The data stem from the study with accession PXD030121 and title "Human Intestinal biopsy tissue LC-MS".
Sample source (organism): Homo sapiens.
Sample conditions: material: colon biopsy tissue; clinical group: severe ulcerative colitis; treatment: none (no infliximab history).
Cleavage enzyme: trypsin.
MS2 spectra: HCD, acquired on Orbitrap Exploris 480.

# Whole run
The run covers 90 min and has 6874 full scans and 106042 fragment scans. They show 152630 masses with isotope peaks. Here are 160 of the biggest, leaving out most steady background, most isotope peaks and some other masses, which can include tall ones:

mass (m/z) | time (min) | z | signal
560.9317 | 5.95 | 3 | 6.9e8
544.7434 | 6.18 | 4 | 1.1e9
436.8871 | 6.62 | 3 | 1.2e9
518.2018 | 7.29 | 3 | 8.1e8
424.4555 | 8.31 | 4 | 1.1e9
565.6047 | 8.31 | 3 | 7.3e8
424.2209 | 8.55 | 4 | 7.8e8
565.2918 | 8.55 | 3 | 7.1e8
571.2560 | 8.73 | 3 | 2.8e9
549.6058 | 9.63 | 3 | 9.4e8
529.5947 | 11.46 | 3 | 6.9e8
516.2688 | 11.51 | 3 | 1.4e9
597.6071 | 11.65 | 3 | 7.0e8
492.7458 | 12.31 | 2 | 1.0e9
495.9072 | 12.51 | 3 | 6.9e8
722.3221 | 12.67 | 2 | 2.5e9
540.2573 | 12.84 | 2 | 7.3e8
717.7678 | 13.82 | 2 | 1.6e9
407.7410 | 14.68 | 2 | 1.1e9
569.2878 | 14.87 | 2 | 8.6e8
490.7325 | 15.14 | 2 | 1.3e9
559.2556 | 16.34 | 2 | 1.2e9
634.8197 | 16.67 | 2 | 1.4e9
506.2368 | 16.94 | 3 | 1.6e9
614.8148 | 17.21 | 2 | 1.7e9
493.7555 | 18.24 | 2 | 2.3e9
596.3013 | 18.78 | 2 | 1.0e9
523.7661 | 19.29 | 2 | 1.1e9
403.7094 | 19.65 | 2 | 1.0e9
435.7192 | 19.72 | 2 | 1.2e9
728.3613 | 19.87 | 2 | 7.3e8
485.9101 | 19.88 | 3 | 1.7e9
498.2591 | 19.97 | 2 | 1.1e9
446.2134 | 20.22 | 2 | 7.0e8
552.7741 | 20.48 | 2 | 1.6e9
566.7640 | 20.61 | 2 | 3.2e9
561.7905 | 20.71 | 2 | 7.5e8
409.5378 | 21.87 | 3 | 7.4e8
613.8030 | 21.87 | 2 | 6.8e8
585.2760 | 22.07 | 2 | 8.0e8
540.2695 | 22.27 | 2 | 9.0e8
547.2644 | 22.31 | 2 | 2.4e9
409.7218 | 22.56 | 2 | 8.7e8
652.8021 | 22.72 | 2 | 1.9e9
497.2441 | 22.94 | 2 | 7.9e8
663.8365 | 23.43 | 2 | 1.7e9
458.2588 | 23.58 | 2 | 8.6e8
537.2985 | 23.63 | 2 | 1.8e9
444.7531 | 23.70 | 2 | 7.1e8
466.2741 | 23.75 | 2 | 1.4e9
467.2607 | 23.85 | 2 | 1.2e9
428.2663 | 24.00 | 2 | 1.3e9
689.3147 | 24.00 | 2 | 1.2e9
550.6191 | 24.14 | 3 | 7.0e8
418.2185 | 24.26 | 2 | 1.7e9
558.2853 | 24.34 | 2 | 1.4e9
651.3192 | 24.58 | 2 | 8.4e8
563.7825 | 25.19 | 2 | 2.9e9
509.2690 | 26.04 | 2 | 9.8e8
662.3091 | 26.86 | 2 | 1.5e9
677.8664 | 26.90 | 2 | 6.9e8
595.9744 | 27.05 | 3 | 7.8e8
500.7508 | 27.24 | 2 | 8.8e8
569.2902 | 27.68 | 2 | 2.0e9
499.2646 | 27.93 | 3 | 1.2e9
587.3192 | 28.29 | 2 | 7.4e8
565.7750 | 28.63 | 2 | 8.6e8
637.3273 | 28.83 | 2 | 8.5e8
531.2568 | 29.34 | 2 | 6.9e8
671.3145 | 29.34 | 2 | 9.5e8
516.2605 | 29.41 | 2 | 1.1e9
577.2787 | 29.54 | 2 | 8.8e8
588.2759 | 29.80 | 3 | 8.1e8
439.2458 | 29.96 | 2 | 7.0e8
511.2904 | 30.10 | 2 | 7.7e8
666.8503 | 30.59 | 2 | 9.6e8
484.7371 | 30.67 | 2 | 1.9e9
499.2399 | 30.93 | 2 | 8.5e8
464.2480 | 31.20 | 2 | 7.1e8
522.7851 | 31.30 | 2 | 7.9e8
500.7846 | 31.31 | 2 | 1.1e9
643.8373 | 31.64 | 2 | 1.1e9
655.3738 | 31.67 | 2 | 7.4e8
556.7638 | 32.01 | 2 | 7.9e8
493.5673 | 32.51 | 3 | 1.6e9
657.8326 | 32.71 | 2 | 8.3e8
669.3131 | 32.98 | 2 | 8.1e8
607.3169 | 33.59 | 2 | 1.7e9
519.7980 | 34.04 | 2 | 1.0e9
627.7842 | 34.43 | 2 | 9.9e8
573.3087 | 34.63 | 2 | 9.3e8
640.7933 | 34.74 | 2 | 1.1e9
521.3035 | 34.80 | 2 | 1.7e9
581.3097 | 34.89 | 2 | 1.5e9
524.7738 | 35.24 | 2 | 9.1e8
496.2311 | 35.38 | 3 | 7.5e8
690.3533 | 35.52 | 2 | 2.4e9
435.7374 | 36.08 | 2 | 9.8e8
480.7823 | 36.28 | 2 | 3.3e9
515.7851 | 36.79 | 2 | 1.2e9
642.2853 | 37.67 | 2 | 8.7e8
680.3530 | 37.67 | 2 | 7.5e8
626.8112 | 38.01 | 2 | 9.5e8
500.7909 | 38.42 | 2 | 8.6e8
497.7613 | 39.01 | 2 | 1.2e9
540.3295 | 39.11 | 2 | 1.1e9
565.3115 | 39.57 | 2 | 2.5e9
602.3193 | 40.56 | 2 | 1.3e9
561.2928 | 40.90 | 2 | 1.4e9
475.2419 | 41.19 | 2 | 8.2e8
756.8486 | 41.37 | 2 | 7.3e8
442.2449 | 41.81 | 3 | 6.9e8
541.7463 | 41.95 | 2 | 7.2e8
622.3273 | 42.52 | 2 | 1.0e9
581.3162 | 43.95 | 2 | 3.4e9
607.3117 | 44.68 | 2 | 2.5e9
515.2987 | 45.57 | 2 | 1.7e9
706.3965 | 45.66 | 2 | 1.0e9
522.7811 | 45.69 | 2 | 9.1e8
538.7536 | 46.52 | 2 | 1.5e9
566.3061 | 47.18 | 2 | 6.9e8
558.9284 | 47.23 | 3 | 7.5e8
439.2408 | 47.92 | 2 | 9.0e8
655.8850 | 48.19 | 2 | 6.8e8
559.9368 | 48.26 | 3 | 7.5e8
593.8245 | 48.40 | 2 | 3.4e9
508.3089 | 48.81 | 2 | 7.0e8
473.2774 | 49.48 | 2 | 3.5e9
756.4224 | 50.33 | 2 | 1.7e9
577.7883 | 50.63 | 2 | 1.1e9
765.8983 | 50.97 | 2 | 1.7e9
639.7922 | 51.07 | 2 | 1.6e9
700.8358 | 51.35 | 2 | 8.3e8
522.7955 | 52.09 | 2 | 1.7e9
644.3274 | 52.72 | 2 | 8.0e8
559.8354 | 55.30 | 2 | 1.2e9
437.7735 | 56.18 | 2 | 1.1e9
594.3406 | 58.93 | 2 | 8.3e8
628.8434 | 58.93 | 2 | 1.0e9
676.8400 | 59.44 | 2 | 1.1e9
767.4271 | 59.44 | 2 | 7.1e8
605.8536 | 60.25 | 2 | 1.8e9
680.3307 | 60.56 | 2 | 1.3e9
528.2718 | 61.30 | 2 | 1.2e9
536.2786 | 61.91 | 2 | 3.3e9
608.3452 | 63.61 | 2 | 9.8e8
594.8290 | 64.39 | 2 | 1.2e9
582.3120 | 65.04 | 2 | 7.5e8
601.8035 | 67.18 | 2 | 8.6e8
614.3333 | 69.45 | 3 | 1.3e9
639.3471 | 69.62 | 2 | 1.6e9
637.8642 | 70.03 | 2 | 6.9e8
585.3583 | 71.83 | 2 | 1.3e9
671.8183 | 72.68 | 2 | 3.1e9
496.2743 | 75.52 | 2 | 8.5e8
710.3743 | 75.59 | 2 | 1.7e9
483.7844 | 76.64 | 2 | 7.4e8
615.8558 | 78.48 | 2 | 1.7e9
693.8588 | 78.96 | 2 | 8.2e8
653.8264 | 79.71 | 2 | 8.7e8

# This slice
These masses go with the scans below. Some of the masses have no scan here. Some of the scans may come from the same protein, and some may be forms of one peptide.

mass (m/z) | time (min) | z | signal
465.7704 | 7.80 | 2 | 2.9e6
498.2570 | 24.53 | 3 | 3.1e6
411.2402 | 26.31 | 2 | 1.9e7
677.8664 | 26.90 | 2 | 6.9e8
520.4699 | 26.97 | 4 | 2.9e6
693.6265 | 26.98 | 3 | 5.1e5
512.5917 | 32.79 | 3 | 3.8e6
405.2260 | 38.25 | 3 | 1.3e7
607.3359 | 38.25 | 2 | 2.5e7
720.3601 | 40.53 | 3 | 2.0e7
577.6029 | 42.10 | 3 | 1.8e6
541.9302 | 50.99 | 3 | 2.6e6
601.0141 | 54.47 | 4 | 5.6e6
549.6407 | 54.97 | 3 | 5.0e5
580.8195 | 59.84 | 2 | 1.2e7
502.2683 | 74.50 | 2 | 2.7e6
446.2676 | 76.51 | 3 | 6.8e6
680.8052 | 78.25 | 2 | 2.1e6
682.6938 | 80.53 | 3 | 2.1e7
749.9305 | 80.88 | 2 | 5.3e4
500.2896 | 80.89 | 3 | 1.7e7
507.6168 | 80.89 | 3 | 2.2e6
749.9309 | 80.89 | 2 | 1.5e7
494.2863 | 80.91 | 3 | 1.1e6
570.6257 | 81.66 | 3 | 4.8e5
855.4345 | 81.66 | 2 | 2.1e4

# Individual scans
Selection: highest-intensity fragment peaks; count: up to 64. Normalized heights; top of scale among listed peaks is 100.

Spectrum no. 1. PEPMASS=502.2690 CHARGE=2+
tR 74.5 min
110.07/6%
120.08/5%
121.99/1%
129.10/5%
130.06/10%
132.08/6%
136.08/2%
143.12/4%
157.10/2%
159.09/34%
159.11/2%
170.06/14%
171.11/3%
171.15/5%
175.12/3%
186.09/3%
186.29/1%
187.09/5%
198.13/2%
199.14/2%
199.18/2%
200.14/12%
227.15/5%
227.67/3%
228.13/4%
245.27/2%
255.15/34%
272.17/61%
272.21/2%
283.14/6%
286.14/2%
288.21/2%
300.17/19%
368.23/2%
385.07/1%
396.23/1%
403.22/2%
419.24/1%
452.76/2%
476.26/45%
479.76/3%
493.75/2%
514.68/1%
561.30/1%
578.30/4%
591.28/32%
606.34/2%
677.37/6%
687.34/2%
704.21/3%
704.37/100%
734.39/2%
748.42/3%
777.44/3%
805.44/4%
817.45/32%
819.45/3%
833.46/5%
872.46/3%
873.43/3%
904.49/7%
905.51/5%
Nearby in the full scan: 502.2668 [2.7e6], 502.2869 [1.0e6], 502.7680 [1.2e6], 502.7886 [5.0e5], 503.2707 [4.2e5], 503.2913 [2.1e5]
Call: WLLDGFPR [confident]
Identified fragments: 120.08 immonium F, 159.09 immonium W, 175.12 y(1), 255.15 y(2)-NH3, 272.17 y(2), 286.14 LDG internal, 300.17 b(2), 419.24 y(3), 476.26 y(4), 591.28 y(5), 687.34 y(6)-NH3, 704.37 y(6), 817.45 y(7)

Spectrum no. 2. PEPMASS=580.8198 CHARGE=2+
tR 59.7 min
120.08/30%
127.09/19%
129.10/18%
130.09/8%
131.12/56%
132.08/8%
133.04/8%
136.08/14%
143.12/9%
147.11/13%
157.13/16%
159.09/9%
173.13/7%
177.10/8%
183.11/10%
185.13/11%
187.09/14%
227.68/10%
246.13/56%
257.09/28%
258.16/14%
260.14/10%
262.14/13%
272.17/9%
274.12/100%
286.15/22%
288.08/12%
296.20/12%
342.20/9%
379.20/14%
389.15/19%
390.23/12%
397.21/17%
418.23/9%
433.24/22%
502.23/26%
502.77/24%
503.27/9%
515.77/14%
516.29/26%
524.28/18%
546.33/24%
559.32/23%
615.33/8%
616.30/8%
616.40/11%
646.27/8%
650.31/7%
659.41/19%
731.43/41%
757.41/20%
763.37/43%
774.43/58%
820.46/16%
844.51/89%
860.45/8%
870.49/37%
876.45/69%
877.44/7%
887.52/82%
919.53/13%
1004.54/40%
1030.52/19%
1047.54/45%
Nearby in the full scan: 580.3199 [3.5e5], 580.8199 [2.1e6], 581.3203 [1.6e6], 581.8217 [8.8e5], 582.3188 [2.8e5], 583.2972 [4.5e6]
Call: IC(+57.02)LDILK(+43.01)DK [fairly confident]
Identified fragments: 129.10 y(1)-H2O, 130.09 y(1)-NH3, 133.04 immonium C(cam), 147.11 y(1), 246.13 a(2), 262.14 y(2), 274.12 b(2), 342.20 LDI internal, 389.15 C(+57.02)LD internal, 433.24 y(3), 502.23 b(4), 515.77 y(8)-NH3^2+, 524.28 y(8)^2+, 546.33 y(4), 659.41 y(5), 757.41 y(6)-NH3, 774.43 y(6), 870.49 y(7)-NH3, 887.52 y(7), 1030.52 y(8)-NH3, 1047.54 y(8)

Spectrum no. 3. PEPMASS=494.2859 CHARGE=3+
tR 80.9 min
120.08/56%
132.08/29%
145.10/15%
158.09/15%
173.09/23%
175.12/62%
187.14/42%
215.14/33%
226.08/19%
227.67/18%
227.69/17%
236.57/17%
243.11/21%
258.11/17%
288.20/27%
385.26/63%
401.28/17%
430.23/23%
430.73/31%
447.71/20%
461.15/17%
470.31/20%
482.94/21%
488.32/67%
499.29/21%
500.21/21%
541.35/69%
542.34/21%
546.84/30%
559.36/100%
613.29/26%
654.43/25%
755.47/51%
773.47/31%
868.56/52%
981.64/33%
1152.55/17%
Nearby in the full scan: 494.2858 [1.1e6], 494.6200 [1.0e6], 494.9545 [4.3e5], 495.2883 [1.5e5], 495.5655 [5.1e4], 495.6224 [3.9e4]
Call: unassigned

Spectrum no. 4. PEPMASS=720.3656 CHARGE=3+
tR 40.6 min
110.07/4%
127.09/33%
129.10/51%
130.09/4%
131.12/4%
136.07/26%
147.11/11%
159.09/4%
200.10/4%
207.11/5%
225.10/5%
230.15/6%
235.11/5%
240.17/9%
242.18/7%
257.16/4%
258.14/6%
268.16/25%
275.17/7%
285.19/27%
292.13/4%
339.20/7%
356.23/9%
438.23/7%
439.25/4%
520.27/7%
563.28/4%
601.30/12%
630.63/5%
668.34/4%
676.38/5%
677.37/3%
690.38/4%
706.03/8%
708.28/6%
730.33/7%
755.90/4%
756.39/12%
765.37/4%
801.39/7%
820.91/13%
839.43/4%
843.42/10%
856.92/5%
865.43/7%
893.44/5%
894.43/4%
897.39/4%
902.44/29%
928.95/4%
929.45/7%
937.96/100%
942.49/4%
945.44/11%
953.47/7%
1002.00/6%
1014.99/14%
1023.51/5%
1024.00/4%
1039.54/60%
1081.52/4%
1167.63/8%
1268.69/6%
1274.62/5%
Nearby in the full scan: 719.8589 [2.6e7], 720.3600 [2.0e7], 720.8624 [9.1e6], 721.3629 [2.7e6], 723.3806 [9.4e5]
Call: LK(+43.01)AYEDQTKPVLEYYQK [fairly confident]
Identified fragments: 129.10 y(1)-H2O, 130.09 y(1)-NH3, 136.07 immonium Y, 147.11 y(1), 207.11 AY-CO internal, 230.15 TK internal, 235.11 AY internal, 257.16 y(2)-H2O, 258.14 y(2)-NH3, 268.16 b(2)-NH3, 275.17 y(2), 285.19 b(2), 292.13 YQ internal, 339.20 b(3)-NH3, 356.23 b(3), 438.23 y(3), 520.27 y(8)^2+, 601.30 y(4), 730.33 y(5), 756.39 y(12)^2+, 765.37 PVLEYY internal, 820.91 y(13)^2+, 843.42 y(6), 893.44 y(14)-H2O^2+, 902.44 y(14)^2+, 928.95 y(15)-H2O^2+, 929.45 y(15)-NH3^2+, 937.96 y(15)^2+, 942.49 y(7), 1014.99 y(16)-NH3^2+, 1023.51 y(16)^2+, 1039.54 y(8), 1167.63 y(9), 1268.69 y(10)

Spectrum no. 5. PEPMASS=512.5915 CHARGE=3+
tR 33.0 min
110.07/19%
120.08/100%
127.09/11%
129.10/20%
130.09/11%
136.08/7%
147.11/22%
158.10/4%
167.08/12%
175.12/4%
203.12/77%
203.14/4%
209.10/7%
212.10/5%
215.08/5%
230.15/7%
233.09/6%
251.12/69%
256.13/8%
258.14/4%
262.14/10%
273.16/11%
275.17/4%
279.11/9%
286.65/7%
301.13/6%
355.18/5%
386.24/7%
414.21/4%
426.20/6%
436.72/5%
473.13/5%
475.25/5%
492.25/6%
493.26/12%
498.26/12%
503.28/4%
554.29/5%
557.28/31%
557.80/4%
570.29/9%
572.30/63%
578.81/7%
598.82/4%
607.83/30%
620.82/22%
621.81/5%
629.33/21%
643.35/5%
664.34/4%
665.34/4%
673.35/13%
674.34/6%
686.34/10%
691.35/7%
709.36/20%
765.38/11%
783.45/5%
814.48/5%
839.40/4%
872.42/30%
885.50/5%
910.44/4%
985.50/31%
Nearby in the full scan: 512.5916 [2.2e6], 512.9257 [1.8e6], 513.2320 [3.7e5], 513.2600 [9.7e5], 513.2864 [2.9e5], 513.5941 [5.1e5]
Call: FMTK(+43.01)IYHPNVDK [fairly confident]
Identified fragments: 110.07 immonium H, 120.08 immonium F, 129.10 y(1)-H2O, 130.09 y(1)-NH3, 136.08 immonium Y, 147.11 y(1), 212.10 PN internal, 215.08 MT-H2O internal, 233.09 MT internal, 251.12 a(2), 262.14 y(2), 273.16 TK(+43.01) internal, 279.11 b(2), 286.65 y(5)^2+, 301.13 YH internal, 355.18 y(6)^2+, 386.24 TK(+43.01)I internal, 414.21 b(6)^2+, 426.20 PNVD internal, 436.72 y(7)^2+, 475.25 y(4), 493.26 y(8)^2+, 554.29 y(5)-H2O, 570.29 y(9)-NH3^2+, 572.30 y(5), 578.81 y(9)^2+, 620.82 y(10)-NH3^2+, 629.33 y(10)^2+, 664.34 b(5), 686.34 y(11)-NH3^2+, 691.35 y(6)-H2O, 709.36 y(6), 872.42 y(7), 985.50 y(8)

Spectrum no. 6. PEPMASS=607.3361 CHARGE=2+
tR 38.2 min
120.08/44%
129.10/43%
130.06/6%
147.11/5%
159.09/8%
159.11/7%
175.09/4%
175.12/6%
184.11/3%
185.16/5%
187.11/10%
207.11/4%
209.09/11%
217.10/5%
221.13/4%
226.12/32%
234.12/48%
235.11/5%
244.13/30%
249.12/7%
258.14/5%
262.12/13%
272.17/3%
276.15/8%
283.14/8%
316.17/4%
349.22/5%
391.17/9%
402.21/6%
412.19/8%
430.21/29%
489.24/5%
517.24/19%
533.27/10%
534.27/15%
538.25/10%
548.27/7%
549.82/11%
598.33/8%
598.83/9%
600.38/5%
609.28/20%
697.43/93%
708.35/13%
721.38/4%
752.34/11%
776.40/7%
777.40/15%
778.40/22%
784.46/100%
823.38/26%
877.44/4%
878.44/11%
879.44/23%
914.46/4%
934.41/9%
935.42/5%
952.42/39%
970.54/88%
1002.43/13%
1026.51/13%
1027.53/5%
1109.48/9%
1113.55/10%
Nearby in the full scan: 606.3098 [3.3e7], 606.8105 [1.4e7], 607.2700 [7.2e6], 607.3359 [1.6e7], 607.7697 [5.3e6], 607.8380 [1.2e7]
Call: DKWSPALQIR [confident]
Identified fragments: 159.09 immonium W, 175.12 y(1), 226.12 b(2)-H2O, 244.13 b(2), 349.22 y(6)^2+, 402.21 a(3), 412.19 b(3)-H2O, 430.21 b(3), 489.24 a(4), 517.24 b(4), 549.82 y(9)^2+, 598.33 precursor-H2O^2+, 598.83 precursor-H2O^2+ 13C, 600.38 y(5), 697.43 y(6), 784.46 y(7), 970.54 y(8)
Probably mixed in: NFEDVAFDEK, 2+, precursor 607.27. Ions: 147.11 y(1), 262.12 b(2), 276.15 y(2), 538.25 y(4), 609.28 y(5), 708.35 y(6), 823.38 y(7), 952.42 y(8)

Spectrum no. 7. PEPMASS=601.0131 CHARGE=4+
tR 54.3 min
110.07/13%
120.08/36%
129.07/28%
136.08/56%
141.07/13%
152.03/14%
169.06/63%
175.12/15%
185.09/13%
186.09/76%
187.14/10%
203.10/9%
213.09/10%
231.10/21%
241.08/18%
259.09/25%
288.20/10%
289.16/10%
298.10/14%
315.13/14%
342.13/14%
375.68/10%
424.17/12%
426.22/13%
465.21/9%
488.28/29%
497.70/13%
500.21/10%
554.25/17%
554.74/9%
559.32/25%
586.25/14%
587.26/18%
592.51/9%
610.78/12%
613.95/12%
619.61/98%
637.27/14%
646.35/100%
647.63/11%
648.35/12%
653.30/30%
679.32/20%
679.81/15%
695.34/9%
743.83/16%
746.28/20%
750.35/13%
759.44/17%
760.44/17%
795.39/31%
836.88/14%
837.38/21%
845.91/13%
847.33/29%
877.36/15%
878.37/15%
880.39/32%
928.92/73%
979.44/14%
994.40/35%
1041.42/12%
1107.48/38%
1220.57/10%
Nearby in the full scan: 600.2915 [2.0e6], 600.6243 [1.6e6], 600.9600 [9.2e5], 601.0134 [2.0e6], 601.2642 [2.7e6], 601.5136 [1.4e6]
Call: GQEETPSWEHILFTC(+57.02)C(+57.02)HNR [confident]
Identified fragments: 110.07 immonium H, 120.08 immonium F, 169.06 b(2)-NH3, 175.12 y(1), 185.09 PS internal, 186.09 b(2), 203.10 ET-CO internal, 213.09 ET-H2O internal, 231.10 ET internal, 241.08 EE-H2O internal, 259.09 EE internal, 289.16 y(2), 298.10 b(3)-NH3, 315.13 b(3), 424.17 y(6)^2+, 426.22 y(3), 497.70 y(7)^2+, 500.21 PSWE internal, 554.25 y(8)^2+, 554.74 y(17)^4+, 586.25 y(4), 587.26 y(13)^3+, 610.78 y(9)^2+, 619.61 y(14)^3+, 637.27 PSWEH internal, 653.30 y(15)^3+, 679.32 y(10)^2+, 743.83 y(11)^2+, 746.28 y(5), 750.35 PSWEHI internal, 836.88 y(12)^2+, 837.38 y(12)^2+ 13C, 847.33 y(6), 880.39 y(13)^2+, 928.92 y(14)^2+, 979.44 y(15)^2+, 994.40 y(7), 1107.48 y(8), 1220.57 y(9)

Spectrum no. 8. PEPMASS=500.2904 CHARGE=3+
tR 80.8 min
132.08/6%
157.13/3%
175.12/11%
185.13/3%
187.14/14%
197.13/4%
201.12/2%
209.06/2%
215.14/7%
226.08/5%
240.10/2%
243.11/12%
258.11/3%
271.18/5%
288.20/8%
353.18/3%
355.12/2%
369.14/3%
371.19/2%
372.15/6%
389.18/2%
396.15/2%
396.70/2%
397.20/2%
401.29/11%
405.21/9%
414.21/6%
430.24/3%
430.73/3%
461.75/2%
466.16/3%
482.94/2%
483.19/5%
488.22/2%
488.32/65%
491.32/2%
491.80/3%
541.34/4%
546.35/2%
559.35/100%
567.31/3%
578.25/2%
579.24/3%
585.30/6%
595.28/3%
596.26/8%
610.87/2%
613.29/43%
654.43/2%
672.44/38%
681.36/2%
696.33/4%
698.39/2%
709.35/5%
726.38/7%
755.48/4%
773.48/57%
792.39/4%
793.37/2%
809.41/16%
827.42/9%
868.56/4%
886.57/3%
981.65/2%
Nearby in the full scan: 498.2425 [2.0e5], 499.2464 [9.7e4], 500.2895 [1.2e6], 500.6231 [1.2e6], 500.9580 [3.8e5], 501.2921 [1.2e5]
Call: NQEQLLTLASILR [confident]
Identified fragments: 157.13 LA-CO internal, 175.12 y(1), 185.13 LA internal, 187.14 LT-CO internal, 197.13 LT-H2O internal, 201.12 SI internal, 215.14 LT internal, 226.08 b(2)-NH3, 240.10 QE-H2O internal, 243.11 b(2), 258.11 QE internal, 271.18 y(2)-NH3, 288.20 y(2), 355.12 b(3)-NH3, 372.15 b(3), 401.29 y(3), 483.19 b(4)-NH3, 488.32 y(4), 491.32 y(9)-H2O^2+, 541.34 y(5)-H2O, 559.35 y(5), 585.30 a(5), 595.28 b(5)-H2O, 596.26 b(5)-NH3, 613.29 b(5), 654.43 y(6)-H2O, 672.44 y(6), 709.35 b(6)-NH3, 755.48 y(7)-H2O, 773.48 y(7), 809.41 b(7)-H2O, 827.42 b(7), 868.56 y(8)-H2O, 886.57 y(8)

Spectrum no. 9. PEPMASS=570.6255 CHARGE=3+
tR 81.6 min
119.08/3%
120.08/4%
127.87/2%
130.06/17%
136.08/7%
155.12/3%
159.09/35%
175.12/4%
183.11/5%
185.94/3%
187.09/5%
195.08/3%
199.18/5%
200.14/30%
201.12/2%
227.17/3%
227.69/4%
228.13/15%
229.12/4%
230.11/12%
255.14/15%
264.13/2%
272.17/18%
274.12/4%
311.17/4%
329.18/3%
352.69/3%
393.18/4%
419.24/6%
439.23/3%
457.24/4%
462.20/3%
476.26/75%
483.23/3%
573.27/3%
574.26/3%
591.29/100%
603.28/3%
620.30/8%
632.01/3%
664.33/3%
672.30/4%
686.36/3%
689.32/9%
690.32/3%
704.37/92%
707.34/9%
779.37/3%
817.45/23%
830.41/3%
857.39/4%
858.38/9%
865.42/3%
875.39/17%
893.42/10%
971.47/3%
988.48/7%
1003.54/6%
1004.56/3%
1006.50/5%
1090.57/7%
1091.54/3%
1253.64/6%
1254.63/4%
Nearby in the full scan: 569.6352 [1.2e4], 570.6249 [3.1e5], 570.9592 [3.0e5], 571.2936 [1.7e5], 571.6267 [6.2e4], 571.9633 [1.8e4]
Compared with scan 1, the neutral mass is about 706.33 Da heavier. Recurring here: scan 1's y(1), y(2), y(3), y(4), y(5), y(6) and y(7). Moved by the same mass: scan 1's b(2) to 1006.50 (b(8) here).
Call: NLTQYSWLLDGFPR [confident]
Identified fragments: 120.08 immonium F, 136.08 immonium Y, 159.09 immonium W, 175.12 y(1), 199.18 LL-CO internal, 200.14 a(2), 227.17 LL internal, 228.13 b(2), 229.12 LD internal, 230.11 TQ internal, 255.14 y(2)-NH3, 272.17 y(2), 274.12 SW internal, 311.17 b(3)-H2O, 329.18 b(3), 352.69 y(6)^2+, 393.18 TQY internal, 419.24 y(3), 439.23 b(4)-H2O, 457.24 b(4), 476.26 y(4), 573.27 y(5)-H2O, 574.26 y(5)-NH3, 591.29 y(5), 603.28 b(5)-NH3, 620.30 b(5), 686.36 y(6)-H2O, 689.32 b(6)-H2O, 690.32 b(6)-NH3, 704.37 y(6), 707.34 b(6), 817.45 y(7), 865.42 a(7), 875.39 b(7)-H2O, 893.42 b(7), 988.48 b(8)-H2O, 1003.54 y(8), 1006.50 b(8), 1090.57 y(9), 1253.64 y(10)

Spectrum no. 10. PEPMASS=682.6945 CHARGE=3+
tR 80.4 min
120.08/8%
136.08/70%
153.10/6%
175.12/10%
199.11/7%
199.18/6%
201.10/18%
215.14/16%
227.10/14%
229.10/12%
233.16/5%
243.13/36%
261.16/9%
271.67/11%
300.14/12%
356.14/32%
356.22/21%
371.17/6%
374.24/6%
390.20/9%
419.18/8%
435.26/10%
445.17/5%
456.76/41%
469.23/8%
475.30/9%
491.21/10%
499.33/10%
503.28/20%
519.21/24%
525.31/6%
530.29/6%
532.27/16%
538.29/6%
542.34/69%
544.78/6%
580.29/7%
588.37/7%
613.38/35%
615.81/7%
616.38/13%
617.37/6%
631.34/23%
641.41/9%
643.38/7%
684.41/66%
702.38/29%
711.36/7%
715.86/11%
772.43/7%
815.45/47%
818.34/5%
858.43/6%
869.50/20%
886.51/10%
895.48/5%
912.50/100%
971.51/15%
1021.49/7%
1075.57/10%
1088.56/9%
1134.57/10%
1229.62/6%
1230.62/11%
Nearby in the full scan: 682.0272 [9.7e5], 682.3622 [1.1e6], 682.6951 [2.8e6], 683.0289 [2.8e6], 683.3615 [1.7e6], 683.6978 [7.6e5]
Call: LELFLPEEYPMAAPK(+43.01)VR [fairly confident]
Identified fragments: 120.08 immonium F, 136.08 immonium Y, 175.12 y(1), 199.11 PE-CO internal, 201.10 PM-CO internal, 215.14 a(2), 227.10 PE internal, 229.10 PM internal, 233.16 LF-CO internal, 243.13 b(2), 261.16 LF internal, 271.67 y(4)^2+, 300.14 PMA internal, 356.14 PEE internal, 356.22 b(3), 371.17 PMAA internal, 374.24 LFL internal, 390.20 ELF internal, 456.76 y(8)^2+, 469.23 LPEE internal, 503.28 b(4), 519.21 PEEY internal, 525.31 y(4)-NH3, 538.29 y(9)^2+, 542.34 y(4), 613.38 y(5), 684.41 y(6), 715.86 y(12)^2+, 815.45 y(7), 895.48 y(8)-NH3, 912.50 y(8), 971.51 b(8), 1075.57 y(9), 1134.57 b(9)

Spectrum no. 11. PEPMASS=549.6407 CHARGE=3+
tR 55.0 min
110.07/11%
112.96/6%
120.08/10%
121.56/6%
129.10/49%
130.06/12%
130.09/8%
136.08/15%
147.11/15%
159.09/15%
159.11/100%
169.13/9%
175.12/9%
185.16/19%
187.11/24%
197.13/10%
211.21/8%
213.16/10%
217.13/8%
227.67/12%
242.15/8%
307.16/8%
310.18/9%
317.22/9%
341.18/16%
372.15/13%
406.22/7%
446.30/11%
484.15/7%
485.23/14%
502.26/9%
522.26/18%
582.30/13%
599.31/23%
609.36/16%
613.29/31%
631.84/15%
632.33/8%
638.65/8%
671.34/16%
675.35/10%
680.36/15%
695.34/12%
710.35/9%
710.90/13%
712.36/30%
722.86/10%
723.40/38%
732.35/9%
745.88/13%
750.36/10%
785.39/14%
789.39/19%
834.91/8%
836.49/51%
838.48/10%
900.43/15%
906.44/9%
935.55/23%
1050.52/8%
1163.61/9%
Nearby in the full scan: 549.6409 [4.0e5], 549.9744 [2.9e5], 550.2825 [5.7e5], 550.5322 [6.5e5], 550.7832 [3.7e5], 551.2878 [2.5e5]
Call: LQDQQVVINYSIVK [confident]
Identified fragments: 129.10 y(1)-H2O, 130.09 y(1)-NH3, 136.08 immonium Y, 147.11 y(1), 242.15 b(2), 372.15 QDQ internal, 446.30 y(4), 485.23 b(4), 609.36 y(5), 613.29 b(5), 695.34 b(6)-NH3, 712.36 b(6), 723.40 y(6), 836.49 y(7), 935.55 y(8)

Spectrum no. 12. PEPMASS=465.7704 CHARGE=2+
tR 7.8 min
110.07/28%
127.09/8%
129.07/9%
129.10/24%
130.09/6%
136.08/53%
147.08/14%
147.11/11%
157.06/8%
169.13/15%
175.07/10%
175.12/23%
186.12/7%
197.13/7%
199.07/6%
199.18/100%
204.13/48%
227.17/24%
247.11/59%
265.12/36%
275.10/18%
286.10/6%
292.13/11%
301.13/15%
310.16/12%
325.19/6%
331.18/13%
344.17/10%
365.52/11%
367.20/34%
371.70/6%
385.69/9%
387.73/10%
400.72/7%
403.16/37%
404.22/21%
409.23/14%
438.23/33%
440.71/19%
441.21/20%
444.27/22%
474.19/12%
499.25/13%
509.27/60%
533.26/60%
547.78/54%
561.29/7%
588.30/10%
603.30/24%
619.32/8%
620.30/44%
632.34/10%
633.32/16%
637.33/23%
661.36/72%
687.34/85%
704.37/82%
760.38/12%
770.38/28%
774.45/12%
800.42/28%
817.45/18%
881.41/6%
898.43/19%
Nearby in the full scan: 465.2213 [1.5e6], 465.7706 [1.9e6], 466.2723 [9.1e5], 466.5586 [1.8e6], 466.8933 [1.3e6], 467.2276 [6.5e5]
Call: IIK(+43.01)ETQR [fairly confident]
Identified fragments: 175.12 y(1), 199.18 a(2), 227.17 b(2), 344.17 y(5)-NH3^2+, 400.72 y(6)-NH3^2+, 404.22 y(3), 409.23 y(6)^2+, 533.26 y(4), 687.34 y(5)-NH3, 704.37 y(5), 800.42 y(6)-NH3, 817.45 y(6)

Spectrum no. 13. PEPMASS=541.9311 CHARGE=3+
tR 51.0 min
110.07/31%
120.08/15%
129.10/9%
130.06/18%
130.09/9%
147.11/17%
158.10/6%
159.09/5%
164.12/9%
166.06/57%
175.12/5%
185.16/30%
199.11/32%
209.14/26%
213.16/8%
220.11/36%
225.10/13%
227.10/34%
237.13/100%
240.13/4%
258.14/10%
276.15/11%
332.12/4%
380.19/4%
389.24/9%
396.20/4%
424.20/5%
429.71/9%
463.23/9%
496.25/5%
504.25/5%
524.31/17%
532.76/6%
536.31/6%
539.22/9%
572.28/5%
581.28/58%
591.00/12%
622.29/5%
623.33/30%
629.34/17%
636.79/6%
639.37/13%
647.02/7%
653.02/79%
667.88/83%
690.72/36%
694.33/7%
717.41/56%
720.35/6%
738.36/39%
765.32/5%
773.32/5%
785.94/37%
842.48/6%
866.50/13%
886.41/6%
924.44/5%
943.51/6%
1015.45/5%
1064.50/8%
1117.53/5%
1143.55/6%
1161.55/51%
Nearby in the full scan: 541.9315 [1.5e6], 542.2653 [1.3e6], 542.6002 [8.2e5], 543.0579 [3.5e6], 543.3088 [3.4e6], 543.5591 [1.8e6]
Call: VHPEPGT(-18.01)WDSFLEK [fairly confident]
Identified fragments: 110.07 immonium H, 120.08 immonium F, 129.10 y(1)-H2O, 130.09 y(1)-NH3, 147.11 y(1), 159.09 immonium W, 199.11 PE-CO internal, 209.14 a(2), 227.10 PE internal, 237.13 b(2), 258.14 y(2)-H2O, 276.15 y(2), 389.24 y(3), 424.20 PGT(-18.01)W internal, 463.23 b(4), 504.25 y(8)^2+, 532.76 y(9)^2+, 536.31 y(4), 539.22 PGT(-18.01)WD internal, 572.28 y(10)-H2O^2+, 581.28 y(10)^2+, 623.33 y(5), 636.79 y(11)-H2O^2+, 694.33 y(12)^2+, 720.35 y(6)-H2O, 738.36 y(6), 886.41 b(8), 924.44 y(7), 1064.50 y(9), 1143.55 y(10)-H2O, 1161.55 y(10)

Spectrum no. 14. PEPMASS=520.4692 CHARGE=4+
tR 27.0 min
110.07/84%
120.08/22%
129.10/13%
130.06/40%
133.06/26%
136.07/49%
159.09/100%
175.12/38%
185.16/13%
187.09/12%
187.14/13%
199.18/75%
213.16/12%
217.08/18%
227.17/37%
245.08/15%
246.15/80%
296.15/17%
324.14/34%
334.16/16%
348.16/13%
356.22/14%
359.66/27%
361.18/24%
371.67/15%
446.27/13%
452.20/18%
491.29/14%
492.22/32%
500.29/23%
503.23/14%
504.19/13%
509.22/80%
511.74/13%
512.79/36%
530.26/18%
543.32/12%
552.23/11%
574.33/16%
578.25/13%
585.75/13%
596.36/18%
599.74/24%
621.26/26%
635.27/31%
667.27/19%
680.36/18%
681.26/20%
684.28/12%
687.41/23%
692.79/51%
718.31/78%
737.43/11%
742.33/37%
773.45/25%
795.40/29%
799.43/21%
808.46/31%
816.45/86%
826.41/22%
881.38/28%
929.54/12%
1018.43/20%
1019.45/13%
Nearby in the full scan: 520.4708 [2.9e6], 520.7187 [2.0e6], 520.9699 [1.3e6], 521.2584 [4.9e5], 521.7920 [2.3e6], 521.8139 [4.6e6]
Call: HWGAGWDGGHHYPEMDAR [confident]
Identified fragments: 110.07 immonium H, 136.07 immonium Y, 159.09 immonium W, 175.12 y(1), 246.15 y(2), 296.15 a(2), 324.14 b(2), 348.16 b(6)^2+, 359.66 y(6)^2+, 361.18 y(3), 452.20 b(4), 492.22 y(4), 509.22 b(5), 578.25 y(9)^2+, 599.74 b(11)^2+, 621.26 y(5), 635.27 y(11)^2+, 684.28 y(12)-NH3^2+, 692.79 y(12)^2+, 718.31 y(6), 881.38 y(7), 1018.43 y(8)

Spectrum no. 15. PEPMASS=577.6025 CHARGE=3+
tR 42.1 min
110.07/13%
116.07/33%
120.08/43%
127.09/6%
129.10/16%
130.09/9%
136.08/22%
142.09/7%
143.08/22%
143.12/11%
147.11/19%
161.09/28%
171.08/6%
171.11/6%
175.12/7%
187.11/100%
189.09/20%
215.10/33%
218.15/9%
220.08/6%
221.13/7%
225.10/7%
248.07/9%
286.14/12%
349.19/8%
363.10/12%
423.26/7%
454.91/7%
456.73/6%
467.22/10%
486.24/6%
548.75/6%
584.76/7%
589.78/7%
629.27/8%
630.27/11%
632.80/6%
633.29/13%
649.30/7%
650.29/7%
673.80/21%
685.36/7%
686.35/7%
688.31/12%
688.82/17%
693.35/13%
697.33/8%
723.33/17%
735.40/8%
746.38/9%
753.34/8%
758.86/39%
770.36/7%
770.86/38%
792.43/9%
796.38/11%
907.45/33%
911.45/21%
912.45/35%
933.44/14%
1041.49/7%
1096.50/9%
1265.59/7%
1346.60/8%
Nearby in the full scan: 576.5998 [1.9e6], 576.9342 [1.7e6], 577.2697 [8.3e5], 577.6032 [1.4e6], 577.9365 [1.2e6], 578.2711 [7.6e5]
Call: DVAVSYYHFYHMAK [confident]
Identified fragments: 110.07 immonium H, 120.08 immonium F, 129.10 y(1)-H2O, 130.09 y(1)-NH3, 136.08 immonium Y, 143.12 VA-CO internal, 147.11 y(1), 171.11 VA internal, 187.11 a(2), 215.10 b(2), 218.15 y(2), 286.14 b(3), 349.19 y(3), 467.22 y(7)^2+, 486.24 y(4), 548.75 y(8)^2+, 649.30 y(5), 673.80 y(10)^2+, 723.33 y(11)^2+, 758.86 y(12)^2+, 796.38 y(6), 933.44 y(7), 1096.50 y(8), 1346.60 y(10)

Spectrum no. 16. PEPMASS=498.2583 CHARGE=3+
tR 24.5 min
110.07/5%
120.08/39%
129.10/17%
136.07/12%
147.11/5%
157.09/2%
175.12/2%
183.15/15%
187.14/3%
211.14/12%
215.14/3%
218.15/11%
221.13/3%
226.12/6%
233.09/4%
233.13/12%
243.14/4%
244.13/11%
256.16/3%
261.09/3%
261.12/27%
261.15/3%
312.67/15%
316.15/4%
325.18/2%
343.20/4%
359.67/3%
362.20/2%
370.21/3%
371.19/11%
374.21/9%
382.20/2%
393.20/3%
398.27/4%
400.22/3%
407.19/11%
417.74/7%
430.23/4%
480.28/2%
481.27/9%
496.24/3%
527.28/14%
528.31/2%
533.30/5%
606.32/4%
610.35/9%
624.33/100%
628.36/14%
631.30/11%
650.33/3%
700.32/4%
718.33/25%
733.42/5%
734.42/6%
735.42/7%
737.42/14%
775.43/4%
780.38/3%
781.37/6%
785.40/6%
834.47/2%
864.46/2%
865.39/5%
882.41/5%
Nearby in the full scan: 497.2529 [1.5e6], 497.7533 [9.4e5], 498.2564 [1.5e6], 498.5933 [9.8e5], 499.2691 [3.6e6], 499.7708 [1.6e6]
Call: KGVLETFSGT(-18.01)ETNK [tentative] / KGVLETFSGTE(-18.01)TNK [doubtful] / KGVLETFSGTET(-18.01)NK [doubtful]
The doubt is over which residue is modified.
Identified fragments (top candidate): 120.08 immonium F, 129.10 y(1)-H2O, 147.11 y(1), 243.14 y(2)-H2O, 244.13 y(2)-NH3, 261.15 y(2), 316.15 y(6)^2+, 359.67 y(7)^2+, 362.20 y(3), 398.27 b(4), 610.35 b(6)-H2O, 628.36 b(6), 631.30 y(6), 700.32 y(7)-H2O, 718.33 y(7), 775.43 b(7), 865.39 y(8)

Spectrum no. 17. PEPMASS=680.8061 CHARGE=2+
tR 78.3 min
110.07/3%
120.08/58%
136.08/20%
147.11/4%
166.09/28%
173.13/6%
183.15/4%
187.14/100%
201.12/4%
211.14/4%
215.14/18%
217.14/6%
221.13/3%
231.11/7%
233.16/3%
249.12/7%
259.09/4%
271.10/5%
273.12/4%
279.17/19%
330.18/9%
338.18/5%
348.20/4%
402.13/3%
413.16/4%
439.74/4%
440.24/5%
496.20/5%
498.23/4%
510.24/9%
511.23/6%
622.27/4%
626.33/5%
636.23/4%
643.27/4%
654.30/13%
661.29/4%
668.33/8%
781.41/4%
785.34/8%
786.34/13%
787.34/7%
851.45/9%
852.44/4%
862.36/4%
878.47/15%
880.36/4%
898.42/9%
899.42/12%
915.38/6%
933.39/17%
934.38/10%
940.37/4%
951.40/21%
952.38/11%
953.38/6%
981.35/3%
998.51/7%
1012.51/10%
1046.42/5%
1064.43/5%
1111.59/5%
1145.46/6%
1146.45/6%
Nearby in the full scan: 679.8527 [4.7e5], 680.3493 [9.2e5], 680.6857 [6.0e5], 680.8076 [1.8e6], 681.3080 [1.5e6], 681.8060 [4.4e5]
Call: EEATTFSNAMLF [fairly confident]
Identified fragments: 120.08 immonium F, 166.09 y(1), 259.09 b(2), 273.12 SNA internal, 279.17 y(2), 413.16 b(4)-H2O, 661.29 b(6)-H2O, 862.36 b(8)-H2O, 933.39 b(9)-H2O, 934.38 b(9)-NH3, 951.40 b(9), 1064.43 b(10)-H2O

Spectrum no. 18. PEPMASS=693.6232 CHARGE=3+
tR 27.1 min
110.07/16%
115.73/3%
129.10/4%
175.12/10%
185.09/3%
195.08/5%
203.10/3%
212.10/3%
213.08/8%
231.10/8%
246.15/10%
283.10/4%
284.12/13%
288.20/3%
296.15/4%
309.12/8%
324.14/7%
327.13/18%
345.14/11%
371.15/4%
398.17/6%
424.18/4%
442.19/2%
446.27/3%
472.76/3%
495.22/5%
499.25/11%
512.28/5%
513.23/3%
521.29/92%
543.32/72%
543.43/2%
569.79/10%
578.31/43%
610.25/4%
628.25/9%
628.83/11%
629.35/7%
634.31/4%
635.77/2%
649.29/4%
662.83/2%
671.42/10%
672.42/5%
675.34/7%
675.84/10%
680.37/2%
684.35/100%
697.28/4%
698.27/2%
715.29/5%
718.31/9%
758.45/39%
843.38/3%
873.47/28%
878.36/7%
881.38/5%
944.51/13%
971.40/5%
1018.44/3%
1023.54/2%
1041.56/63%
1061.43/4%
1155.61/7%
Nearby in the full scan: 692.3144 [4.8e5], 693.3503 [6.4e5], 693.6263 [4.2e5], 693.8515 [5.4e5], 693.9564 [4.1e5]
The same neutral mass as scan 14, in a different charge state and at about the same time. Shared peaks include that scan's b(2), y(1), y(2), y(6), y(7) and y(8).
Call: HWGAGWDGGHHYPEMDAR [fairly confident]
Identified fragments: 110.07 immonium H, 175.12 y(1), 246.15 y(2), 296.15 a(2), 324.14 b(2), 718.31 y(6), 878.36 y(16)^2+, 881.38 y(7), 971.40 y(17)^2+, 1018.44 y(8), 1061.43 b(10)

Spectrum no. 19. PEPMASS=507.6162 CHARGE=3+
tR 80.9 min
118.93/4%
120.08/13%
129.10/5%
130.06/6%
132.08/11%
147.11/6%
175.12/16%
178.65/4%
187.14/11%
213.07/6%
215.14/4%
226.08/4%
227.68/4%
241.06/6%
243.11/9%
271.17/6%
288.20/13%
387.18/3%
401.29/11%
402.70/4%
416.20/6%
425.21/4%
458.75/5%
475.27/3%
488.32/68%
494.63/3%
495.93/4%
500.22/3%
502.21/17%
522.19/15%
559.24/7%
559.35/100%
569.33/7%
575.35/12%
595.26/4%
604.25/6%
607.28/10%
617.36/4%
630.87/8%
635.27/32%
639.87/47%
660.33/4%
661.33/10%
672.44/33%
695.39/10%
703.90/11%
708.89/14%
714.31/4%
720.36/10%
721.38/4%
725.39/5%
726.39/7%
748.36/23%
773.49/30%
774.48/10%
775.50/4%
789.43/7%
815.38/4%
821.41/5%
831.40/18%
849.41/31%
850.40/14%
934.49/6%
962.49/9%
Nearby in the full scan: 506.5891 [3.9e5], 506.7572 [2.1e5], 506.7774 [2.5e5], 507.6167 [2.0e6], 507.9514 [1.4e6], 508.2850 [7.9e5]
Compared with scan 8, the neutral mass is about 21.98 Da heavier. The peaks in common include that scan's b(2), y(1), y(2), y(3), y(4), y(5), y(6) and y(7). Shifted by that mass: scan 8's b(5) to 635.27, b(7) to 849.41.
Call: NQEQLLTLASILR with a sodium ion in place of a proton (+21.982 Da); the site is not settled [fairly confident]
Identified fragments: 175.12 y(1), 187.14 LT-CO internal, 215.14 LT internal, 226.08 b(2)-NH3, 243.11 b(2), 271.17 y(2)-NH3, 288.20 y(2), 401.29 y(3), 488.32 y(4), 522.19 b(4), 559.35 y(5), 607.28 a(5), 630.87 y(11)-H2O^2+, 635.27 b(5), 639.87 y(11)^2+, 672.44 y(6), 695.39 y(12)-NH3^2+, 703.90 y(12)^2+, 720.36 a(6), 748.36 b(6), 773.49 y(7), 821.41 a(7), 831.40 b(7)-H2O, 849.41 b(7), 934.49 a(8), 962.49 b(8)

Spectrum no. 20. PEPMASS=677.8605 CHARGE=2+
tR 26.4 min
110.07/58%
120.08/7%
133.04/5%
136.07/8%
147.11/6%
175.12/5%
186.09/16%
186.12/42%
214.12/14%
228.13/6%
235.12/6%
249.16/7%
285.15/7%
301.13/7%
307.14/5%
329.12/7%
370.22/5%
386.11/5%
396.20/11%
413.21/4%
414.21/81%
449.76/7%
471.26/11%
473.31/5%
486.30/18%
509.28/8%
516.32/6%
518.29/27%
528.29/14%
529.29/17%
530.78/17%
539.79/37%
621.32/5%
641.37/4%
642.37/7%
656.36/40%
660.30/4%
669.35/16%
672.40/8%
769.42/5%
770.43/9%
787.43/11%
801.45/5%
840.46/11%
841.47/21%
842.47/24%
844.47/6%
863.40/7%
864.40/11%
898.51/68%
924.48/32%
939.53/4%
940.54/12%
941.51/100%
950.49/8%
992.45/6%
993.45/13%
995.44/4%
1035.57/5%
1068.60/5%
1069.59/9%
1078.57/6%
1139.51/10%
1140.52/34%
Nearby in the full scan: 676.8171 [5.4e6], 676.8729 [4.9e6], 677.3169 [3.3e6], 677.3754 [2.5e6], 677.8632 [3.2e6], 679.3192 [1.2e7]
Call: IYHPNVDK(+43.01)LGR [fairly confident]
Identified fragments: 110.07 immonium H, 136.07 immonium Y, 175.12 y(1), 186.12 NV-CO internal, 214.12 NV internal, 235.12 HP internal, 249.16 a(2), 301.13 YH internal, 396.20 b(3)-H2O, 414.21 b(3), 471.26 y(8)^2+, 516.32 y(4), 530.78 y(9)-H2O^2+, 539.79 y(9)^2+, 621.32 y(10)^2+, 669.35 precursor-NH3^2+, 844.47 y(7), 924.48 y(8)-NH3, 941.51 y(8), 1078.57 y(9)

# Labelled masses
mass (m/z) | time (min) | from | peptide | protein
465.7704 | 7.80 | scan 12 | IIK(+43.01)ETQR | UBE2N (or a close relative)
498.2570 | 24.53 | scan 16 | KGVLETFSGT(-18.01)ETNK (site uncertain) | AK3
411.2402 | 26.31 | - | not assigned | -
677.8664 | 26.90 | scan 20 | IYHPNVDK(+43.01)LGR | UBE2N
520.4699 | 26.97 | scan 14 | HWGAGWDGGHHYPEMDAR | CDC42EP1
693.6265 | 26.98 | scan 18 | HWGAGWDGGHHYPEMDAR | CDC42EP1
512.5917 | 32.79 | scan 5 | FMTK(+43.01)IYHPNVDK | UBE2N (or a close relative)
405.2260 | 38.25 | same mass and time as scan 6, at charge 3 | DKWSPALQIR | UBE2N (or a close relative)
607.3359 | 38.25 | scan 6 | DKWSPALQIR | UBE2N (or a close relative)
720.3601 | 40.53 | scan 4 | LK(+43.01)AYEDQTKPVLEYYQK | AK3
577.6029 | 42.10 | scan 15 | DVAVSYYHFYHMAK | SULT1A1 (or a close relative)
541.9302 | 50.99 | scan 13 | VHPEPGT(-18.01)WDSFLEK | SULT1A1
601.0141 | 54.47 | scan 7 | GQEETPSWEHILFTC(+57.02)C(+57.02)HNR | NT5C
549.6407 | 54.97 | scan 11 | LQDQQVVINYSIVK | EVL
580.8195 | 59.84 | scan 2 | IC(+57.02)LDILK(+43.01)DK | UBE2N
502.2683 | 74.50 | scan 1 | WLLDGFPR | AK3 (or a close relative)
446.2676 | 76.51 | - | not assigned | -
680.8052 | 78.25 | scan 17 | EEATTFSNAMLF | EVL
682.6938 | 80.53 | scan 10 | LELFLPEEYPMAAPK(+43.01)VR | UBE2N
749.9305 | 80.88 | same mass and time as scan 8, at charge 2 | NQEQLLTLASILR | HEBP2
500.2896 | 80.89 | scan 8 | NQEQLLTLASILR | HEBP2
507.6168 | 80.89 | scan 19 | NQEQLLTLASILR, carrying a sodium ion in place of a proton (+21.982 Da) at an undetermined site | HEBP2
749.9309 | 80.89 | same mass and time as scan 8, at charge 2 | NQEQLLTLASILR | HEBP2
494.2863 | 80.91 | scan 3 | not assigned | -
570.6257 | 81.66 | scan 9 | NLTQYSWLLDGFPR | AK3
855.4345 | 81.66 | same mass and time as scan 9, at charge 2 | NLTQYSWLLDGFPR | AK3

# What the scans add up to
- Scans 1, 4, 9 and 16: 4 peptides of GTP:AMP phosphotransferase AK3, mitochondrial (AK3, Q9UIJ7). These scans cover residues 81-94 and 173-203 of its 227 residues. 1 of the peptides could also come from a close relative.
- Scans 2, 5, 6, 10, 12 and 20: 6 peptides of Ubiquitin-conjugating enzyme E2 N (UBE2N, P61088). These scans cover residues 8-14 and 54-102 of its 152 residues. 3 of the peptides could also come from a close relative.
- Scans 11 and 17: 2 peptides of Ena/VASP-like protein (EVL, Q9UI08). These scans cover residues 54-67 and 96-107 of its 416 residues.
- Scans 13 and 15: 2 peptides of Sulfotransferase 1A1 (SULT1A1, P50225). These scans cover residues 134-161 of its 295 residues. 1 of the peptides could also come from a close relative.